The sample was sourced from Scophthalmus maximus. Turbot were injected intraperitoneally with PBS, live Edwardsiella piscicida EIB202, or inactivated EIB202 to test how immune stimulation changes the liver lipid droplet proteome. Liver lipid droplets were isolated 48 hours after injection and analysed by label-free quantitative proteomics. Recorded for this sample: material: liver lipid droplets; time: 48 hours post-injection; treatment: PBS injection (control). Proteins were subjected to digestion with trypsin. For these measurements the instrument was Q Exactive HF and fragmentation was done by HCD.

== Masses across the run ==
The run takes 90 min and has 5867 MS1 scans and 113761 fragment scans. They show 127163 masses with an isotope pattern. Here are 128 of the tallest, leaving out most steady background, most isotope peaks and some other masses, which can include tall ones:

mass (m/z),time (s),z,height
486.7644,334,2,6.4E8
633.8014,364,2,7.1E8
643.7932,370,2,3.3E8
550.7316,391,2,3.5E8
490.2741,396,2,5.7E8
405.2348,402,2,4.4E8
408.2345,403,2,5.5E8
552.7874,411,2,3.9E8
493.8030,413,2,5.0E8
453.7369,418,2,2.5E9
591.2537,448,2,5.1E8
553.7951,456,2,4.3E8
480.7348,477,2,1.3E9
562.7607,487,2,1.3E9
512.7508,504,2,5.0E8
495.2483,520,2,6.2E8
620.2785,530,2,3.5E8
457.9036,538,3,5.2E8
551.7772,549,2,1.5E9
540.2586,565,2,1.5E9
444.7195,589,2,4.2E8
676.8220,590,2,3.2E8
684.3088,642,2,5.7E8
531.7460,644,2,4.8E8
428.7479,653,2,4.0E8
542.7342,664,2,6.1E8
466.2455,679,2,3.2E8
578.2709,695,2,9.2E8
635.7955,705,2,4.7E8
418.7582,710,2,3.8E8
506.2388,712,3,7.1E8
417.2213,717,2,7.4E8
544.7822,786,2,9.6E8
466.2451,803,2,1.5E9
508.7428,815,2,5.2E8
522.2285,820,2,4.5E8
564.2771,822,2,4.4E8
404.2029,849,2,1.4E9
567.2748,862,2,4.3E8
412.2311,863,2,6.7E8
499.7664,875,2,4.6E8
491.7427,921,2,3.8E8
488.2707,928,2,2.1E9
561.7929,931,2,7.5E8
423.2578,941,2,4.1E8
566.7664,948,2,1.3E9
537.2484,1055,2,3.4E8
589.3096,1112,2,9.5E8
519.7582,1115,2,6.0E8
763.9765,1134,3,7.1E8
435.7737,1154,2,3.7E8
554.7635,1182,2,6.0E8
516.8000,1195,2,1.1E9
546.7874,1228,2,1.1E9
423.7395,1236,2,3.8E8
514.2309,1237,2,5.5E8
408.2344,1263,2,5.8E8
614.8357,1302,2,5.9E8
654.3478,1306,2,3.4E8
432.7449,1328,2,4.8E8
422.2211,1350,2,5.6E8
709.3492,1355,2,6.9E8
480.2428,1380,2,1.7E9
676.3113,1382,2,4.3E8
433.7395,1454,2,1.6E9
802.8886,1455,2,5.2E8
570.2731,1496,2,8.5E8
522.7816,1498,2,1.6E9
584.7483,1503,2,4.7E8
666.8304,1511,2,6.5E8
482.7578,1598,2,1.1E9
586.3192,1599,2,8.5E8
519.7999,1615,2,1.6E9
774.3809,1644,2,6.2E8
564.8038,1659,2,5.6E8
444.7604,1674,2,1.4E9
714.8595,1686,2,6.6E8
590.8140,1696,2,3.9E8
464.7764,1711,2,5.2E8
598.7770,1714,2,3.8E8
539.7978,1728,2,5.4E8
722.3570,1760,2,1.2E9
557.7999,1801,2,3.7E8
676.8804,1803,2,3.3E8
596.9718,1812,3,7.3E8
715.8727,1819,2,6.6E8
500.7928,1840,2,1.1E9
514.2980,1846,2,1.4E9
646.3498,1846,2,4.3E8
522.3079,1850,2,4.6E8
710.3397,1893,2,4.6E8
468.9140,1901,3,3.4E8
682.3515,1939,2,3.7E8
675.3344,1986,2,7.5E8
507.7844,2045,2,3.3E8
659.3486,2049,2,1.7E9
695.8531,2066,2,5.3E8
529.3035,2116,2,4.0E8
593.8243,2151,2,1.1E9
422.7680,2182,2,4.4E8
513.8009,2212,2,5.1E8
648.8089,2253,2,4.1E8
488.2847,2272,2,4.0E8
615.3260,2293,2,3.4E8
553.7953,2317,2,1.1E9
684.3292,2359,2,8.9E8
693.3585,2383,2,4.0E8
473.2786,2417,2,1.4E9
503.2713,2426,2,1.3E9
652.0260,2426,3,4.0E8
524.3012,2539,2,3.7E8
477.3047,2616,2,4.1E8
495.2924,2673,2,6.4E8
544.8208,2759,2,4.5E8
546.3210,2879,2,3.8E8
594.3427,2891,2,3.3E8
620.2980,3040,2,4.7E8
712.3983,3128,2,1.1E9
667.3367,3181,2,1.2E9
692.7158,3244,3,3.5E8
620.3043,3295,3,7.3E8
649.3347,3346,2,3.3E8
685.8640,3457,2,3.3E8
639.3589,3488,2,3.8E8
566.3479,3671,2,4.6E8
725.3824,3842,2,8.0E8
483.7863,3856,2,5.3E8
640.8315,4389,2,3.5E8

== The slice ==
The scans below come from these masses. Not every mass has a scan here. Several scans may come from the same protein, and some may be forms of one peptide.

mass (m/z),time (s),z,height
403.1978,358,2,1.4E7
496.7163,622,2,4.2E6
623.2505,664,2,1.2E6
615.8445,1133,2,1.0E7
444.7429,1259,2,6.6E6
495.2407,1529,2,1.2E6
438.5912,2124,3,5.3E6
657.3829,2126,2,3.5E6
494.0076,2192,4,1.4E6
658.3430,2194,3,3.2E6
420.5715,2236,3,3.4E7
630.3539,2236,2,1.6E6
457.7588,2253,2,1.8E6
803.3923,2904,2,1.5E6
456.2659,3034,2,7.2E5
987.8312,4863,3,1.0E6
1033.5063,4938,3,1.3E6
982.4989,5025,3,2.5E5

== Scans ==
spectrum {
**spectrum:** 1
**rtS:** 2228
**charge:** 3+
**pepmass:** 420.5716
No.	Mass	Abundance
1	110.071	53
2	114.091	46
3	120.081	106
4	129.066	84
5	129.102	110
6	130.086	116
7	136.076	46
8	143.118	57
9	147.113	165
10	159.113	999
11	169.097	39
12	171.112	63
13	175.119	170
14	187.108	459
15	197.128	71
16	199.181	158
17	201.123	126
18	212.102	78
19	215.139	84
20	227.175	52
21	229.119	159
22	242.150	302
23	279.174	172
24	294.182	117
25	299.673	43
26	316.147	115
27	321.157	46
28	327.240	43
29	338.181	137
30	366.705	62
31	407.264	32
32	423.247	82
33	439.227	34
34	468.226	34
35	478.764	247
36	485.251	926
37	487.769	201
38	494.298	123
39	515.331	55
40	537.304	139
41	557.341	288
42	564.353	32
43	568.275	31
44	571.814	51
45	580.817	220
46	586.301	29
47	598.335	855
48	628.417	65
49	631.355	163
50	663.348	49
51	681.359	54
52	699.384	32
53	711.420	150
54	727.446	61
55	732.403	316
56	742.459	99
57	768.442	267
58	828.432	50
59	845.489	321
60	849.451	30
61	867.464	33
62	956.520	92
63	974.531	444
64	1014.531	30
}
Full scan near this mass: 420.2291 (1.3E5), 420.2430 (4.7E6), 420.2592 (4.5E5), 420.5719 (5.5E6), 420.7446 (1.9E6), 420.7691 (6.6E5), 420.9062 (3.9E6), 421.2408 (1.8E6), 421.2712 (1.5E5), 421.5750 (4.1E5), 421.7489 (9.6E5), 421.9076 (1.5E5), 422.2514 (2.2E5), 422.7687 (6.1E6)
Proposed sequence: VSVELTHSLFK (firm)
From: Uncharacterized protein (F2P81_010614, A0A6A4T140)
Annotation: 110.071 imm(H); 120.081 imm(F); 129.102 y1-H2O; 130.086 y1-NH3; 147.113 y1; 159.113 a2; 169.097 b2-H2O; 187.108 b2; 197.128 internal LT-H2O; 201.123 internal SL; 215.139 internal LT; 229.119 internal VE; 294.182 y2; 366.705 y6++; 407.264 y3; 423.247 y7++; 439.227 internal LTHS; 478.764 y8-H2O++; 487.769 y8++; 494.298 y4; 537.304 y9++; 571.814 y10-H2O++; 580.817 y10++; 631.355 y5; 732.403 y6; 845.489 y7; 956.520 y8-H2O; 974.531 y8
Likely co-fragmented peptide: AGLIFYR [z=2] - 129.066 b2; 175.119 y1; 242.150 b3; 338.181 y2; 485.251 y3; 598.335 y4; 711.420 y5; 768.442 y6

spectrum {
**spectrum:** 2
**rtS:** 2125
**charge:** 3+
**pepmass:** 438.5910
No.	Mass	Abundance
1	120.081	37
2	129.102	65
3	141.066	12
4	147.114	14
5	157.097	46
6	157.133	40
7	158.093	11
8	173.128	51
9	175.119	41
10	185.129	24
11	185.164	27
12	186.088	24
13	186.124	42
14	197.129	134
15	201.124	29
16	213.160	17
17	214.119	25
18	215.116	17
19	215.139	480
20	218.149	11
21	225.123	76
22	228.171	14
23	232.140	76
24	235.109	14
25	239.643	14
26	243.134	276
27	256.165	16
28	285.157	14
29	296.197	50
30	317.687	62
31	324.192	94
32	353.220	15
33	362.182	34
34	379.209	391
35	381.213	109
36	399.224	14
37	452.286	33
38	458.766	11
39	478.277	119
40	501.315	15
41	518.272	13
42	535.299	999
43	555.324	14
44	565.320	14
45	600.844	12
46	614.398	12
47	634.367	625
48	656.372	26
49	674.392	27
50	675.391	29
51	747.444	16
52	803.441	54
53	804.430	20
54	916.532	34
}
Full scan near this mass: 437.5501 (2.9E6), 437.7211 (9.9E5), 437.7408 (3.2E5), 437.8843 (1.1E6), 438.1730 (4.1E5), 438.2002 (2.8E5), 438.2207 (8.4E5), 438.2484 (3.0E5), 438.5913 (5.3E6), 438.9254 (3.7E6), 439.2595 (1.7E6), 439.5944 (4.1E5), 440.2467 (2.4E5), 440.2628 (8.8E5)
Proposed sequence: LANVLFTHSLAK (good)
From: Retinol dehydrogenase 12, like (rdh12l, A0A8D3CSR6)
Annotation: 120.081 imm(F); 129.102 y1-H2O; 147.114 y1; 157.133 a2; 185.129 b2; 201.124 y2-NH3; 218.149 y2; 381.213 b4-NH3; 458.766 y8++; 555.324 y5; 565.320 y10++; 600.844 y11++; 656.372 y6; 803.441 y7; 916.532 y8
Likely co-fragmented peptide: ELVGVFGR [z=2] - 175.119 y1; 232.140 y2; 243.134 b2; 379.209 y3; 399.224 b4; 478.277 y4; 535.299 y5; 634.367 y6

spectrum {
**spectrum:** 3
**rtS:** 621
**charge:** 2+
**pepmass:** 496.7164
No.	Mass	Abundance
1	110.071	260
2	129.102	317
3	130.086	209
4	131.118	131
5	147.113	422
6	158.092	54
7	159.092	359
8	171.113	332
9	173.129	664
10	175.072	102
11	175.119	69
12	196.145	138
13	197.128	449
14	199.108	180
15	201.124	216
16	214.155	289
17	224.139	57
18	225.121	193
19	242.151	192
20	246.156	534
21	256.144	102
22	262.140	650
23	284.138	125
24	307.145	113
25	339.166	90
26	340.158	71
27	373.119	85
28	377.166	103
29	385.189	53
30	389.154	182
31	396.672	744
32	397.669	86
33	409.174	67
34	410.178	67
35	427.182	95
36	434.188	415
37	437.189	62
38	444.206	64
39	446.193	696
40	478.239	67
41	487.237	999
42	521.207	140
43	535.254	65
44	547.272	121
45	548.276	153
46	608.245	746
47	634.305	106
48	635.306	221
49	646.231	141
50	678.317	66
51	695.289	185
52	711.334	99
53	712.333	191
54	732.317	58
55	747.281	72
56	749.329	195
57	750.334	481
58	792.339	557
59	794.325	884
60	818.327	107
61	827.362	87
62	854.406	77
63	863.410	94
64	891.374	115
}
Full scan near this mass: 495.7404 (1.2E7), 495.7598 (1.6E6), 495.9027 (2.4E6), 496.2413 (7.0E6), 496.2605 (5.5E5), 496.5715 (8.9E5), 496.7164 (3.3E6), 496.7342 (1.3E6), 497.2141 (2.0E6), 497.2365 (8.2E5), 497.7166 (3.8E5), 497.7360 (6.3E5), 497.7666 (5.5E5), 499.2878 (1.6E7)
Proposed sequence: TPWSC[Carbamidomethyl]DAR (firm)
From: Retinol dehydrogenase 12, like (rdh12l, A0A8D3CSR6)
Annotation: 158.092 y1-NH3; 159.092 imm(W); 171.113 a2; 175.119 y1; 199.108 b2; 246.156 y2; 385.189 b3; 389.154 y6-NH3++; 397.669 y6++; 437.189 y7-H2O++; 446.193 y7++; 521.207 y4; 608.245 y5; 646.231 internal PWSC[Carbamidomethyl]D; 747.281 b6; 794.325 y6; 818.327 b7; 891.374 y7

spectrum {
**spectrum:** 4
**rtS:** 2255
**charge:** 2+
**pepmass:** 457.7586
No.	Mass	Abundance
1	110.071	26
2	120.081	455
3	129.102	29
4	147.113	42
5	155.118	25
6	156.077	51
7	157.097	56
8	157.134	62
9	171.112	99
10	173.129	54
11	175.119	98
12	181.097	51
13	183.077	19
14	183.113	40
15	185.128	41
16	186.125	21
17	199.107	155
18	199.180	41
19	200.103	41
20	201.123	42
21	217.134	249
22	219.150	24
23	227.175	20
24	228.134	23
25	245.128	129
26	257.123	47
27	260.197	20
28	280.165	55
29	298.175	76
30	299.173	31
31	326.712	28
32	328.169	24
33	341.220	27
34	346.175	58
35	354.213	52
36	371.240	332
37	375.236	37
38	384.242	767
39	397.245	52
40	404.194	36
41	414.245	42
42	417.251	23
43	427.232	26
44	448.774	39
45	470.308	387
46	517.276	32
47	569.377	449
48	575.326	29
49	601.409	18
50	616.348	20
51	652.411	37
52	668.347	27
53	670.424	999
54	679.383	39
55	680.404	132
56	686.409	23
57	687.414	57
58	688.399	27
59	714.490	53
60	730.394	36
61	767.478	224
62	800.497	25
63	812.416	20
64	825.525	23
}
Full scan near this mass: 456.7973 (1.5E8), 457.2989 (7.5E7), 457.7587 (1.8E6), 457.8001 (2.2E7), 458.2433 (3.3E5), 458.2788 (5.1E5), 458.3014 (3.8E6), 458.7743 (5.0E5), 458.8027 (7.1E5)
Compared with scan 2, the neutral mass is about 399.25 Da lighter. Shared peaks include that scan's b2. Moved by the same mass: scan 2's y5 to 156.077 (y1 here), y6 to 257.123 (y2 here), y7 to 404.194 (y3 here), y8 to 517.276 (y4 here).
Proposed sequence: LANVLFTH (fair)
From: Retinol dehydrogenase 12, like (rdh12l, A0A8D3CSR6), if the peptide is right
Annotation: 110.071 imm(H); 120.081 imm(F); 156.077 y1; 157.134 a2; 185.128 b2; 257.123 y2; 299.173 b3; 404.194 y3; 517.276 y4; 616.348 y5; 730.394 y6

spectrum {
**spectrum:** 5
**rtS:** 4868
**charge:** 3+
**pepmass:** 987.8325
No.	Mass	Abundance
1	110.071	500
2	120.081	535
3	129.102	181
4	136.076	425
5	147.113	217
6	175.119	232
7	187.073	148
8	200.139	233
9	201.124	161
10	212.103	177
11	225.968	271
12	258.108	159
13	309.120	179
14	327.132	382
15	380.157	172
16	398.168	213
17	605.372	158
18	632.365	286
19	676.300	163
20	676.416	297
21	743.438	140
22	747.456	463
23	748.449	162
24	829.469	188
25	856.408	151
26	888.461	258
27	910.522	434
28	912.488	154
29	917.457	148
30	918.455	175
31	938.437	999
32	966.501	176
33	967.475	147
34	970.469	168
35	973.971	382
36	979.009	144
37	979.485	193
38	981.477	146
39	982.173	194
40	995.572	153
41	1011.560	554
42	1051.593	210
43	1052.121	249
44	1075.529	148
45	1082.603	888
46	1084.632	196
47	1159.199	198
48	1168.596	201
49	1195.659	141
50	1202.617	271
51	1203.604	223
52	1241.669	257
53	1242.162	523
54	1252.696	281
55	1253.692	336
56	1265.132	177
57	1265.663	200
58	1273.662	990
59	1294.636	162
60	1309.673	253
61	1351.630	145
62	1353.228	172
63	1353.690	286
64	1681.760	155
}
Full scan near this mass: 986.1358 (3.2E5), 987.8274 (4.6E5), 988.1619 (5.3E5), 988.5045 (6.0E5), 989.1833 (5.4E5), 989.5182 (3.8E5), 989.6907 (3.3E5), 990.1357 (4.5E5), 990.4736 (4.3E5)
Proposed sequence: EGASAPLM[Oxidation]ELLHSNNEGIATYAAAVLFR (good)
From: Uncharacterized protein (F2P81_010614, A0A6A4T140)
Annotation: 110.071 imm(H); 120.081 imm(F); 136.076 imm(Y); 175.119 y1; 187.073 b2; 258.108 b3; 327.132 b4-H2O; 398.168 b5-H2O; 605.372 y5; 676.416 y6; 747.456 y7; 910.522 y8; 917.457 y17++; 966.501 p-CH4SO+++; 982.173 p-NH3+++; 1011.560 y9; 1082.603 y10; 1168.596 y21++; 1241.669 y23-CH4SO++; 1242.162 y23-CH4SO++ iso1; 1252.696 y12; 1253.692 y12 iso1; 1265.132 y23-NH3++; 1273.662 y23++

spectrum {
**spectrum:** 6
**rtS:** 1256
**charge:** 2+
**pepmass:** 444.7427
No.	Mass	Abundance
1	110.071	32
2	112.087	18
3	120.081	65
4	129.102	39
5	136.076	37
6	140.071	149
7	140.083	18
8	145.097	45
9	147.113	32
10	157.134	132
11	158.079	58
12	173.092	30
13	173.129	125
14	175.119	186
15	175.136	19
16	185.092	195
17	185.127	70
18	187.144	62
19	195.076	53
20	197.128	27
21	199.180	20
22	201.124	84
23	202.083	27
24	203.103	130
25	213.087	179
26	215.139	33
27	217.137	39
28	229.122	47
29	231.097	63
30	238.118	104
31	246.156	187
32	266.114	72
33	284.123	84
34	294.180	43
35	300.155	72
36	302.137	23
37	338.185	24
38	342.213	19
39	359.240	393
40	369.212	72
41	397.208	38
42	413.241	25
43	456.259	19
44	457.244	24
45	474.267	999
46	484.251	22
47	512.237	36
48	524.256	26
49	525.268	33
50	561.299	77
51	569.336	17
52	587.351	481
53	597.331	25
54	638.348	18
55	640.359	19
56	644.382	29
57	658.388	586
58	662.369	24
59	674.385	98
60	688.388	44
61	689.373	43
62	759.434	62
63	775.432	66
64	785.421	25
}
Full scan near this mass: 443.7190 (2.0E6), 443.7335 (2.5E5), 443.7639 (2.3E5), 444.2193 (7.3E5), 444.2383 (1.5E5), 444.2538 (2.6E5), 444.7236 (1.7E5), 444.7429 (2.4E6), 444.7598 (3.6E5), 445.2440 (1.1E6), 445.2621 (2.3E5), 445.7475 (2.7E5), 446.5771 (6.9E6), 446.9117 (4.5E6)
Proposed sequence: ETALDLAR (firm)
From: Retinol dehydrogenase 12, like (rdh12l, A0A8D3CSR6)
Annotation: 112.087 imm(R-NH3); 145.097 internal TA-CO; 157.134 internal AL-CO; 173.092 internal TA; 175.119 y1; 185.127 internal AL; 203.103 a2; 213.087 b2-H2O; 229.122 y4-NH3++; 231.097 b2; 246.156 y2; 284.123 b3-H2O; 294.180 y5++; 300.155 internal ALD; 302.137 b3; 342.213 y3-NH3; 359.240 y3; 397.208 b4-H2O; 413.241 internal ALDL; 456.259 y4-H2O; 457.244 y4-NH3; 474.267 y4; 512.237 b5-H2O; 569.336 y5-H2O; 587.351 y5; 658.388 y6; 759.434 y7

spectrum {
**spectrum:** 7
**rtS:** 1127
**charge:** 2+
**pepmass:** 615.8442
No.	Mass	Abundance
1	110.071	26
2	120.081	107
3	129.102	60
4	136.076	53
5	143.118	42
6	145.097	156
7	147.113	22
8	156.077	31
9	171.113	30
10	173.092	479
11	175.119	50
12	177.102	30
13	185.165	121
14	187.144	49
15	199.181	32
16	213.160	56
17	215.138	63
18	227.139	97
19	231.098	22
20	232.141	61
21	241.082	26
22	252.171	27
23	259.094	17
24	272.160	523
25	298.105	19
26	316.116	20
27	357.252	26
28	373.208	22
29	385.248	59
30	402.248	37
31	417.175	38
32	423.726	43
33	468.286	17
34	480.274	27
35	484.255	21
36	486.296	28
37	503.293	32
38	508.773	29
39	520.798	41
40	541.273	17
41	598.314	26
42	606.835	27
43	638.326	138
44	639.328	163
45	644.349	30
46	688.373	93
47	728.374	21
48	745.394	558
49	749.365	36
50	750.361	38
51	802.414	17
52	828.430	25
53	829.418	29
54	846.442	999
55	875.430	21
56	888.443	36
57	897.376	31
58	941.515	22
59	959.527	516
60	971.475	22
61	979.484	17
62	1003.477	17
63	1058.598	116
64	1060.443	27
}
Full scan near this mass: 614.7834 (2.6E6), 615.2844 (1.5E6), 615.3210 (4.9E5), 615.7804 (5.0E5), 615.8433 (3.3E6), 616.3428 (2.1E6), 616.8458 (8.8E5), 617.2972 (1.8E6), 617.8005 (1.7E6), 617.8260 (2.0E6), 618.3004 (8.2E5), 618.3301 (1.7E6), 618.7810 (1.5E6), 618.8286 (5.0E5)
Proposed sequence: TAVITGANTGIGR (firm)
From: Retinol dehydrogenase 12, like (rdh12l, A0A8D3CSR6)
Annotation: 143.118 internal AV-CO; 145.097 a2; 171.113 internal AV; 173.092 b2; 175.119 y1; 185.165 internal VI-CO; 187.144 internal IT-CO; 213.160 internal VI; 215.138 internal IT; 232.141 y2; 272.160 b3; 357.252 a4; 385.248 b4; 402.248 y4; 423.726 y9++; 468.286 b5-H2O; 486.296 b5; 503.293 y5; 520.798 y11-H2O++; 606.835 p-H2O++; 688.373 y7; 728.374 y8-NH3; 745.394 y8; 828.430 y9-H2O; 829.418 y9-NH3; 846.442 y9; 941.515 y10-H2O; 959.527 y10; 1058.598 y11

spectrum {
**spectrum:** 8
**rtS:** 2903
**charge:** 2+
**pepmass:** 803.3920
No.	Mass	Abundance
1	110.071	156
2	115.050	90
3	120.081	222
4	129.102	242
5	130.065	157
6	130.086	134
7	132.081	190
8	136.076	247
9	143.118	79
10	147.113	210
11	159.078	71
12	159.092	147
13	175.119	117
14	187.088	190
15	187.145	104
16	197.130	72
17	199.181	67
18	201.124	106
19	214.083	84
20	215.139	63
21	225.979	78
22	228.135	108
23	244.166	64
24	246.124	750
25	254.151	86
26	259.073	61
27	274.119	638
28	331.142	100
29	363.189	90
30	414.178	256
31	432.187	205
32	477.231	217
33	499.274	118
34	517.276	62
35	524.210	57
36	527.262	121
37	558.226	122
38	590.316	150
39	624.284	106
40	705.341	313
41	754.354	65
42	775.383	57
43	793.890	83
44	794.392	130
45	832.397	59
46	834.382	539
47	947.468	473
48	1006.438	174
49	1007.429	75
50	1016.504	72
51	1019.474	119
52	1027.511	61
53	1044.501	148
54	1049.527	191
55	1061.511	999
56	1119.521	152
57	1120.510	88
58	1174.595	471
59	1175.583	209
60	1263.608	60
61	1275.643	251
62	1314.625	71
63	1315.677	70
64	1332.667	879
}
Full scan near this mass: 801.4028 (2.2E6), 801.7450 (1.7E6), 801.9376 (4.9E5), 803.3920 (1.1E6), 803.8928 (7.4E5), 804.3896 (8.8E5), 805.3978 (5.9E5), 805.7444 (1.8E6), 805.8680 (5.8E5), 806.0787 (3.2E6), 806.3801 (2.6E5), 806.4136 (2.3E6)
Proposed sequence: SWGTINLEDINSEK (firm)
From: Retinol dehydrogenase 12, like (rdh12l, A0A8D3CSR6)
Annotation: 129.102 y1-H2O; 130.086 y1-NH3; 147.113 y1; 159.078 internal GT; 159.092 imm(W); 187.145 internal TI-CO; 197.130 internal TI-H2O; 215.139 internal TI; 228.135 internal IN; 246.124 a2; 274.119 b2; 331.142 b3; 363.189 y3; 414.178 b4-H2O; 432.187 b4; 477.231 y4; 527.262 b5-H2O; 590.316 y5; 705.341 y6; 794.392 p-H2O++; 834.382 y7; 947.468 y8; 1061.511 y9; 1174.595 y10; 1275.643 y11; 1332.667 y12

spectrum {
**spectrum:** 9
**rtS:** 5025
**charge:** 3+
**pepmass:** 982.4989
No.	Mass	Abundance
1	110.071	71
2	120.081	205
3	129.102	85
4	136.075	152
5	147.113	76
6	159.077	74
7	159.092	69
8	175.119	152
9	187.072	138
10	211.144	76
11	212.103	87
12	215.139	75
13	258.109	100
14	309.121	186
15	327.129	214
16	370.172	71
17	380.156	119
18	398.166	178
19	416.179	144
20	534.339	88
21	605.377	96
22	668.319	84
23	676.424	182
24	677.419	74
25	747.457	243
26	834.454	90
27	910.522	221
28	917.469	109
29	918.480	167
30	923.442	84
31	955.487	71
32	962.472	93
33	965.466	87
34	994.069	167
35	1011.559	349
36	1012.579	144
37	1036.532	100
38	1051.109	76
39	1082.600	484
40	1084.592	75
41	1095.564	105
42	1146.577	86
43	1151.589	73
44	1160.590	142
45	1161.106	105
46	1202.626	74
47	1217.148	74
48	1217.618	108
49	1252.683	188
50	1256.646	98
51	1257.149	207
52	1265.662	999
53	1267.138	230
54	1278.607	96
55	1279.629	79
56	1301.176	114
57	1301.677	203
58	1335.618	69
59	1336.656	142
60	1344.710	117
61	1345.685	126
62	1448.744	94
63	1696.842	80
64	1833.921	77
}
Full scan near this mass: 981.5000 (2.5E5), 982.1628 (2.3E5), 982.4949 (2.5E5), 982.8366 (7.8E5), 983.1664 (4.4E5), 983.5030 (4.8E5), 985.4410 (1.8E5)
Compared with scan 5, this peptide measures about 16.00 Da lighter. Shared peaks include scan 5's y1, y5, y6, y7, y8, y9, y10 and y17++. Moved by the same mass, divided by the ion's charge: scan 5's y21++ to 1160.590, y23++ to 1265.662.
Proposed sequence: EGASAPLMELLHSNNEGIATYAAAVLFR (firm)
From: Uncharacterized protein (F2P81_010614, A0A6A4T140)
Annotation: 110.071 imm(H); 120.081 imm(F); 136.075 imm(Y); 159.077 a2; 175.119 y1; 187.072 b2; 211.144 internal PL; 258.109 b3; 327.129 b4-H2O; 398.166 b5-H2O; 416.179 b5; 534.339 y4; 605.377 y5; 676.424 y6; 747.457 y7; 910.522 y8; 917.469 y17++; 923.442 b18-H2O++; 1011.559 y9; 1082.600 y10; 1151.589 y21-H2O++; 1160.590 y21++; 1217.148 y22++; 1256.646 y23-H2O++; 1257.149 y23-NH3++; 1265.662 y23++; 1301.176 y24++; 1301.677 y24++ iso1; 1336.656 b13; 1344.710 y25++; 1696.842 y16; 1833.921 y17

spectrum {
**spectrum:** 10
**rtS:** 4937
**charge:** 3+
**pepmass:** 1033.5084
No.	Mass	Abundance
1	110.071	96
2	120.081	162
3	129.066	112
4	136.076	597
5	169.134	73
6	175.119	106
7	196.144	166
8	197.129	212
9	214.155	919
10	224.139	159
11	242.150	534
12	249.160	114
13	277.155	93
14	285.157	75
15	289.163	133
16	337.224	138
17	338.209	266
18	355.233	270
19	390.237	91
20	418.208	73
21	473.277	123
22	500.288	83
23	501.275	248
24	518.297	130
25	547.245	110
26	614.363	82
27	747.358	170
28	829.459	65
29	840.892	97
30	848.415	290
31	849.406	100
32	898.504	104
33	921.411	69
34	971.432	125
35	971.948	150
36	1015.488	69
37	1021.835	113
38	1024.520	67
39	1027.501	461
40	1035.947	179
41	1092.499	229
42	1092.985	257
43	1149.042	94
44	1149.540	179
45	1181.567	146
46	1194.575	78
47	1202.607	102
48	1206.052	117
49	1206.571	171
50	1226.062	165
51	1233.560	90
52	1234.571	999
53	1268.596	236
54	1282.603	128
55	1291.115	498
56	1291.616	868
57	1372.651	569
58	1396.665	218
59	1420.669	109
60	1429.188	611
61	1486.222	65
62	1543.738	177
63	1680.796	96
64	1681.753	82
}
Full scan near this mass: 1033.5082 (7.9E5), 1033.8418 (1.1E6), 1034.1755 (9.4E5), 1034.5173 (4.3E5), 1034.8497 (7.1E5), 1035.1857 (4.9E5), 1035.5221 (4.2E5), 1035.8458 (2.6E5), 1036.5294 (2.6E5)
Proposed sequence: QILYLGNLLETC[Carbamidomethyl]HFQSFWTSLEENR (firm)
From: Eukaryotic translation initiation factor 3 subunit K (EIF3K, A0A8D3BC23)
Annotation: 110.071 imm(H); 120.081 imm(F); 136.076 imm(Y); 175.119 y1; 214.155 a2; 224.139 b2-H2O; 242.150 b2; 249.160 internal LY-CO; 277.155 internal LY; 285.157 internal LGN; 289.163 y2; 337.224 b3-H2O; 338.209 b3-NH3; 355.233 b3; 390.237 internal ILY; 418.208 y3; 500.288 b4-H2O; 501.275 b4-NH3; 518.297 b4; 547.245 y4; 614.363 b5-NH3; 747.358 y6; 840.892 y13++; 848.415 y7; 898.504 b8-NH3; 971.432 y15++; 1024.520 b17-NH3++; 1027.501 p-H2O+++; 1035.947 y16++; 1092.499 y17++; 1149.042 y18++; 1149.540 y18++ iso1; 1181.567 y9; 1206.052 y19++; 1226.062 y20-NH3++; 1234.571 y20++; 1268.596 y10; 1282.603 y21-NH3++; 1291.115 y21++; 1291.616 y21++ iso1; 1372.651 y22++; 1396.665 y11; 1420.669 y23-NH3++; 1429.188 y23++; 1543.738 y12; 1680.796 y13

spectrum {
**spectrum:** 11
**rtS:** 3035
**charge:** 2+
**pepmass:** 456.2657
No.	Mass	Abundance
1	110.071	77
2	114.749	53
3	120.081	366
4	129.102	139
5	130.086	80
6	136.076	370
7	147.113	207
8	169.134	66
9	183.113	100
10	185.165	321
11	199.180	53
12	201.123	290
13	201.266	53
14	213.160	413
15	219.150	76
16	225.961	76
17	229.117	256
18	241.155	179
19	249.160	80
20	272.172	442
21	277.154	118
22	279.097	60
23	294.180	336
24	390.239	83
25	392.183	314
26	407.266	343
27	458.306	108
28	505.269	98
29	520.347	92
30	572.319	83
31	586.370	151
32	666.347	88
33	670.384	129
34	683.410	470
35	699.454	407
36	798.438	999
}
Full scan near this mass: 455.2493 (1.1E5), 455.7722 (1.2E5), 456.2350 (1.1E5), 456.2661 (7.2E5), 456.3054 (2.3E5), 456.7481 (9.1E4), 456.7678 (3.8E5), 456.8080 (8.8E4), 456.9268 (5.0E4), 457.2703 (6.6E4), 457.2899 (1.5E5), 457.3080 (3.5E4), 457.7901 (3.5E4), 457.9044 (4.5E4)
Proposed sequence: IDYILFK (firm)
From: sphingomyelin phosphodiesterase (smpd2b, A0A8D3C8H0)
Annotation: 120.081 imm(F); 129.102 y1-H2O; 130.086 y1-NH3; 136.076 imm(Y); 147.113 y1; 201.123 a2; 229.117 b2; 277.154 y2-NH3; 279.097 internal DY; 294.180 y2; 390.239 y3-NH3; 392.183 b3; 407.266 y3; 505.269 b4; 520.347 y4; 683.410 y5; 798.438 y6

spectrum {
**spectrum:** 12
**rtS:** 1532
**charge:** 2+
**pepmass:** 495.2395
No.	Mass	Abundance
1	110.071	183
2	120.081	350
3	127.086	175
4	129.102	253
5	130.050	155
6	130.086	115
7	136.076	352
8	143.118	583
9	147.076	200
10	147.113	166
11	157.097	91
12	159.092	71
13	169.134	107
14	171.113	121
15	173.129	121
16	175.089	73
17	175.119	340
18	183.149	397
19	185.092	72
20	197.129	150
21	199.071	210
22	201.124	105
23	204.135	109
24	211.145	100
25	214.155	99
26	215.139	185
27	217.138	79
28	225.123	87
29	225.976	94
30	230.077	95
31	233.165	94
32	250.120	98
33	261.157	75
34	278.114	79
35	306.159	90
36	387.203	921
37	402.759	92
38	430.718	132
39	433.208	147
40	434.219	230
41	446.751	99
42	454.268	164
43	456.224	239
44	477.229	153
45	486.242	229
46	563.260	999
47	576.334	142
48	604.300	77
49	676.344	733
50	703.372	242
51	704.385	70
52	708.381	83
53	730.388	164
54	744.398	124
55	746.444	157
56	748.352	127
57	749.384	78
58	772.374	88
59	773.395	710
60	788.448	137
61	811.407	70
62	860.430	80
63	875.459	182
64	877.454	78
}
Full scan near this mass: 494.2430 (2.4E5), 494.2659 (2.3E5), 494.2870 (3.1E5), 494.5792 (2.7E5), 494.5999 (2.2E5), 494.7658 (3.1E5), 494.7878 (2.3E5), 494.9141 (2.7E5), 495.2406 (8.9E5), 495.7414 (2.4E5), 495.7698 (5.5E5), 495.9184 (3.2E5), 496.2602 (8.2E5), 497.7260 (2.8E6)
Proposed sequence: [Acetyl]-SSPIEQMR (firm)
From: Eukaryotic translation initiation factor 3 subunit K (EIF3K, A0A8D3BC23)
Annotation: 130.050 b1; 175.119 y1; 199.071 b2-H2O; 306.159 y2; 387.203 y6++; 430.718 y7++; 434.219 y3; 563.260 y4; 676.344 y5; 773.395 y6; 860.430 y7

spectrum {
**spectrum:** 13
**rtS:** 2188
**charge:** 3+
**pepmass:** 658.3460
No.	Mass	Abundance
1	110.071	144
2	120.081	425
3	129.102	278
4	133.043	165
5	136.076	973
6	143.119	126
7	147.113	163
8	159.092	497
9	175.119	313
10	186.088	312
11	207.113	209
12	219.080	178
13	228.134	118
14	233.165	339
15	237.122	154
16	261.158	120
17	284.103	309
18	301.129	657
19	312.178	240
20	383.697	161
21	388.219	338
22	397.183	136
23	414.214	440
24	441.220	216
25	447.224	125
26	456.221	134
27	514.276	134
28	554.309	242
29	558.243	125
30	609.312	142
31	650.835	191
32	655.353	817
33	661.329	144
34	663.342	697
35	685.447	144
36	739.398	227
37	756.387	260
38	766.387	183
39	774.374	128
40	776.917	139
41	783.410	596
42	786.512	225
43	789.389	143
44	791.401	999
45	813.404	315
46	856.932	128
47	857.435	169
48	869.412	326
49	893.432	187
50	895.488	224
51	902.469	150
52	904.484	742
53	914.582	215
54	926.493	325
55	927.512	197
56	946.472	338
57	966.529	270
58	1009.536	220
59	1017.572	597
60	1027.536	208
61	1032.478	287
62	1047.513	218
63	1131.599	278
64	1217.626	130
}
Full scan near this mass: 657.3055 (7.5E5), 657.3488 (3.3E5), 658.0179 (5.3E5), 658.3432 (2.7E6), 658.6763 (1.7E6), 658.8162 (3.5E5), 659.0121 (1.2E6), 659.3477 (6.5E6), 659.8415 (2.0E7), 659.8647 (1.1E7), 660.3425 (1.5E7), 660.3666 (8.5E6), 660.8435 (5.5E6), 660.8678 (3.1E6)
Proposed sequence: FIC[Carbamidomethyl]HVVGITYQTIEHR (good)
From: Eukaryotic translation initiation factor 3 subunit K (EIF3K, A0A8D3BC23)
Annotation: 110.071 imm(H); 120.081 imm(F); 133.043 imm(C(cam)); 136.076 imm(Y); 175.119 y1; 233.165 a2; 261.158 b2; 312.178 y2; 383.697 y6-NH3++; 441.220 y3; 514.276 b9++; 554.309 y4; 558.243 b4; 609.312 y10++; 650.835 b11-H2O++; 655.353 y5; 756.387 b6; 766.387 y6-NH3; 776.917 y13++; 783.410 y6; 813.404 b7; 856.932 y14++; 857.435 y14++ iso1; 926.493 b8; 946.472 y7; 1009.536 b9-H2O; 1027.536 b9; 1047.513 y8; 1217.626 y10

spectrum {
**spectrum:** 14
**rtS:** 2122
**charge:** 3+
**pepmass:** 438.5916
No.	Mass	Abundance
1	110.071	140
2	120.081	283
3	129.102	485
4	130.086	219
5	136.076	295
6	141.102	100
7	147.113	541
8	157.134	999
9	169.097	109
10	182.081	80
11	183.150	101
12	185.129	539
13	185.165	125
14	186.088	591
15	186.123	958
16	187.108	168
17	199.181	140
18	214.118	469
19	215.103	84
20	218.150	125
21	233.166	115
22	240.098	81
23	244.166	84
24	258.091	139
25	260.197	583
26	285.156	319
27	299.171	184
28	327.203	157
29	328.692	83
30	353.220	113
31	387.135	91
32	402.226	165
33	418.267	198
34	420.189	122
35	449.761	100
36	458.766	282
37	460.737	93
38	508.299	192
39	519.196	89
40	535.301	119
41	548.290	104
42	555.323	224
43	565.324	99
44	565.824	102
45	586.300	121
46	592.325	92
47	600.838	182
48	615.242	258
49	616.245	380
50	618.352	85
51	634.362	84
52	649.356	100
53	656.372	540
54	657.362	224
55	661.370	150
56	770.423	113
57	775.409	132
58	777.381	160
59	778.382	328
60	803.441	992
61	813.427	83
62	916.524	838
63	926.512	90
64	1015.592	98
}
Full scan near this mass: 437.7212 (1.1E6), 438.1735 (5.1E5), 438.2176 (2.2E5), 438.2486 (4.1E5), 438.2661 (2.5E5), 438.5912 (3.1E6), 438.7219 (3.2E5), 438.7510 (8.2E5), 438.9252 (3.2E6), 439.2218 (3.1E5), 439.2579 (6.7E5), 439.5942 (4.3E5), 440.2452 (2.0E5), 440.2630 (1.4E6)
Same precursor as scan 2 and at about the same time. Shared peaks include that scan's y2, y5, y6, y7, y8, y8++, y10++ and y11++.
Proposed sequence: LANVLFTHSLAK (firm)
From: Retinol dehydrogenase 12, like (rdh12l, A0A8D3CSR6)
Annotation: 110.071 imm(H); 120.081 imm(F); 129.102 y1-H2O; 130.086 y1-NH3; 147.113 y1; 157.134 a2; 185.129 b2; 186.088 internal AN; 186.123 internal NV-CO; 214.118 internal NV; 218.150 y2; 285.156 internal ANV; 299.171 b3; 327.203 internal NVL; 328.692 y6++; 402.226 y7++; 418.267 y4; 449.761 y8-H2O++; 458.766 y8++; 508.299 y9++; 555.323 y5; 565.324 y10++; 565.824 y10++ iso1; 592.325 y11-NH3++; 600.838 y11++; 656.372 y6; 803.441 y7; 916.524 y8; 1015.592 y9

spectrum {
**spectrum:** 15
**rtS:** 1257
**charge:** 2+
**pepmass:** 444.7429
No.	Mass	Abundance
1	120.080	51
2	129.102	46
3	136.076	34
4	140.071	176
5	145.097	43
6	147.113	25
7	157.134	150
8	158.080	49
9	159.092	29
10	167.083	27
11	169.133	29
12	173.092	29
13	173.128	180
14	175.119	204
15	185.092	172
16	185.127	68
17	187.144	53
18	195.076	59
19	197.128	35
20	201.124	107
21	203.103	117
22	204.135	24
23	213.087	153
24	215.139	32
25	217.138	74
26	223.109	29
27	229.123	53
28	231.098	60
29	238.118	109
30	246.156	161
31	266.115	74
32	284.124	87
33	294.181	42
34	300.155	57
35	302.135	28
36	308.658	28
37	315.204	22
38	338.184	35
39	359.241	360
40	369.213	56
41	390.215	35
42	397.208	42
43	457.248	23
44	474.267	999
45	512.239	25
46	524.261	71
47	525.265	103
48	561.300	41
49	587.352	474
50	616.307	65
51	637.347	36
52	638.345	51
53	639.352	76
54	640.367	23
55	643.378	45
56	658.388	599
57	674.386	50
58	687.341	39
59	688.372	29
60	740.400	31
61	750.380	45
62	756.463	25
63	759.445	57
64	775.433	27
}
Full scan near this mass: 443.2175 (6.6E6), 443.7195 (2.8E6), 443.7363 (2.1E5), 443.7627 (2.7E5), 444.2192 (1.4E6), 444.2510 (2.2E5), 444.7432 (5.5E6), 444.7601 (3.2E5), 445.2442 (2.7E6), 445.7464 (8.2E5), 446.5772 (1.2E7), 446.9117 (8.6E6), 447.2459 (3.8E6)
The same precursor as scan 6 and at about the same time. Shared peaks include that scan's b3, y1, y2, y3, y4, y5, y5++ and y6.
Proposed sequence: ETALDLAR (firm)
From: Retinol dehydrogenase 12, like (rdh12l, A0A8D3CSR6)
Annotation: 145.097 internal TA-CO; 157.134 internal AL-CO; 173.092 internal TA; 175.119 y1; 185.127 internal AL; 203.103 a2; 213.087 b2-H2O; 229.123 y4-NH3++; 231.098 b2; 246.156 y2; 284.124 b3-H2O; 294.181 y5++; 300.155 internal ALD; 302.135 b3; 359.241 y3; 397.208 b4-H2O; 474.267 y4; 512.239 b5-H2O; 587.352 y5; 658.388 y6

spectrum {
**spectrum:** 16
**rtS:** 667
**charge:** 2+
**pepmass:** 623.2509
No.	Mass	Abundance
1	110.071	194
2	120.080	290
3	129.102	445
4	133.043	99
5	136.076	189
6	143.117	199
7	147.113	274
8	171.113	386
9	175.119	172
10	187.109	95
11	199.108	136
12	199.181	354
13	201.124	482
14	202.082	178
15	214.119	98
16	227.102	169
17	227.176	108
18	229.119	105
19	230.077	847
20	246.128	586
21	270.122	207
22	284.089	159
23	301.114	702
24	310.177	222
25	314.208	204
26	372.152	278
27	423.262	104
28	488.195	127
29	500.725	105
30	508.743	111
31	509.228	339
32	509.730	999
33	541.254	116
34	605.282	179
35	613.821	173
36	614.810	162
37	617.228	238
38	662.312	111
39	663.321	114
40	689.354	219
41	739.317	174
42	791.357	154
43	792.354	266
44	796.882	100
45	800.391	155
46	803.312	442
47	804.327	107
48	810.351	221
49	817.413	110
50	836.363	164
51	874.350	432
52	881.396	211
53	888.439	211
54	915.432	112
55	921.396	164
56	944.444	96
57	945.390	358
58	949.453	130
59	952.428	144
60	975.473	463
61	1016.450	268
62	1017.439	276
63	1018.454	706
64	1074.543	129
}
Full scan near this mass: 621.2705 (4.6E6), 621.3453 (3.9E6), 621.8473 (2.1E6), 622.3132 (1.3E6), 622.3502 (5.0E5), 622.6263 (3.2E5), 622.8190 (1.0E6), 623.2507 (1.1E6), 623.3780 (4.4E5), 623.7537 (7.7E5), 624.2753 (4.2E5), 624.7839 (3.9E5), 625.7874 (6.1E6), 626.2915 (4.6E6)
Proposed sequence: NDAAAWEM[Oxidation]AHN (firm)
From: Uncharacterized protein (F2P81_010614, A0A6A4T140)
Annotation: 110.071 imm(H); 202.082 a2; 214.119 internal AAA; 230.077 b2; 270.122 y2; 284.089 b3-NH3; 301.114 b3; 372.152 b4; 488.195 y4; 617.228 y5; 739.317 y6-CH4SO; 803.312 y6; 810.351 y7-CH4SO; 874.350 y7; 881.396 y8-CH4SO; 945.390 y8; 952.428 y9-CH4SO

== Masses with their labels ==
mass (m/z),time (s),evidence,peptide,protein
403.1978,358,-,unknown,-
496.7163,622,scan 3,TPWSC[Carbamidomethyl]DAR,rdh12l
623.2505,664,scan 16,NDAAAWEM[Oxidation]AHN,Uncharacterized protein (A0A6A4T140)
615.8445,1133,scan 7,TAVITGANTGIGR,rdh12l
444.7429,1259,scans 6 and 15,ETALDLAR,rdh12l
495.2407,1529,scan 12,[Acetyl]-SSPIEQMR,EIF3K
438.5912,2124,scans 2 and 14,LANVLFTHSLAK,rdh12l
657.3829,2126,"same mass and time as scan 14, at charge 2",LANVLFTHSLAK,rdh12l
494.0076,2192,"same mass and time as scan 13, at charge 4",FIC[Carbamidomethyl]HVVGITYQTIEHR,EIF3K
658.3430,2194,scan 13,FIC[Carbamidomethyl]HVVGITYQTIEHR,EIF3K
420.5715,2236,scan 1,VSVELTHSLFK,Uncharacterized protein (A0A6A4T140)
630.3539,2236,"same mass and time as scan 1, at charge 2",VSVELTHSLFK,Uncharacterized protein (A0A6A4T140)
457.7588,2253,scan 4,LANVLFTH (uncertain),"rdh12l, if the peptide is right"
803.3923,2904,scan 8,SWGTINLEDINSEK,rdh12l
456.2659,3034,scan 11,IDYILFK,smpd2b
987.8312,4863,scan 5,EGASAPLM[Oxidation]ELLHSNNEGIATYAAAVLFR,Uncharacterized protein (A0A6A4T140)
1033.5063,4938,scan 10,QILYLGNLLETC[Carbamidomethyl]HFQSFWTSLEENR,EIF3K
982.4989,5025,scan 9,EGASAPLMELLHSNNEGIATYAAAVLFR,Uncharacterized protein (A0A6A4T140)

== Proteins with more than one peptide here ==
- Scans 1, 5, 9 and 16: 3 peptides of Uncharacterized protein (F2P81_010614, A0A6A4T140). These scans cover residues 610-637 and 650-671 of its 708 residues.
- Scans 2, 3, 6, 7, 8, 14 and 15: 5 peptides of Retinol dehydrogenase 12, like (rdh12l, A0A8D3CSR6). These scans cover residues 71-78, 83-103, 221-234 and 247-258 of its 359 residues. Scan 4 may belong here too.
- Scans 10, 12 and 13: 3 peptides of Eukaryotic translation initiation factor 3 subunit K (EIF3K, A0A8D3BC23). These scans cover residues 66-73, 167-191 and 207-222 of its 284 residues.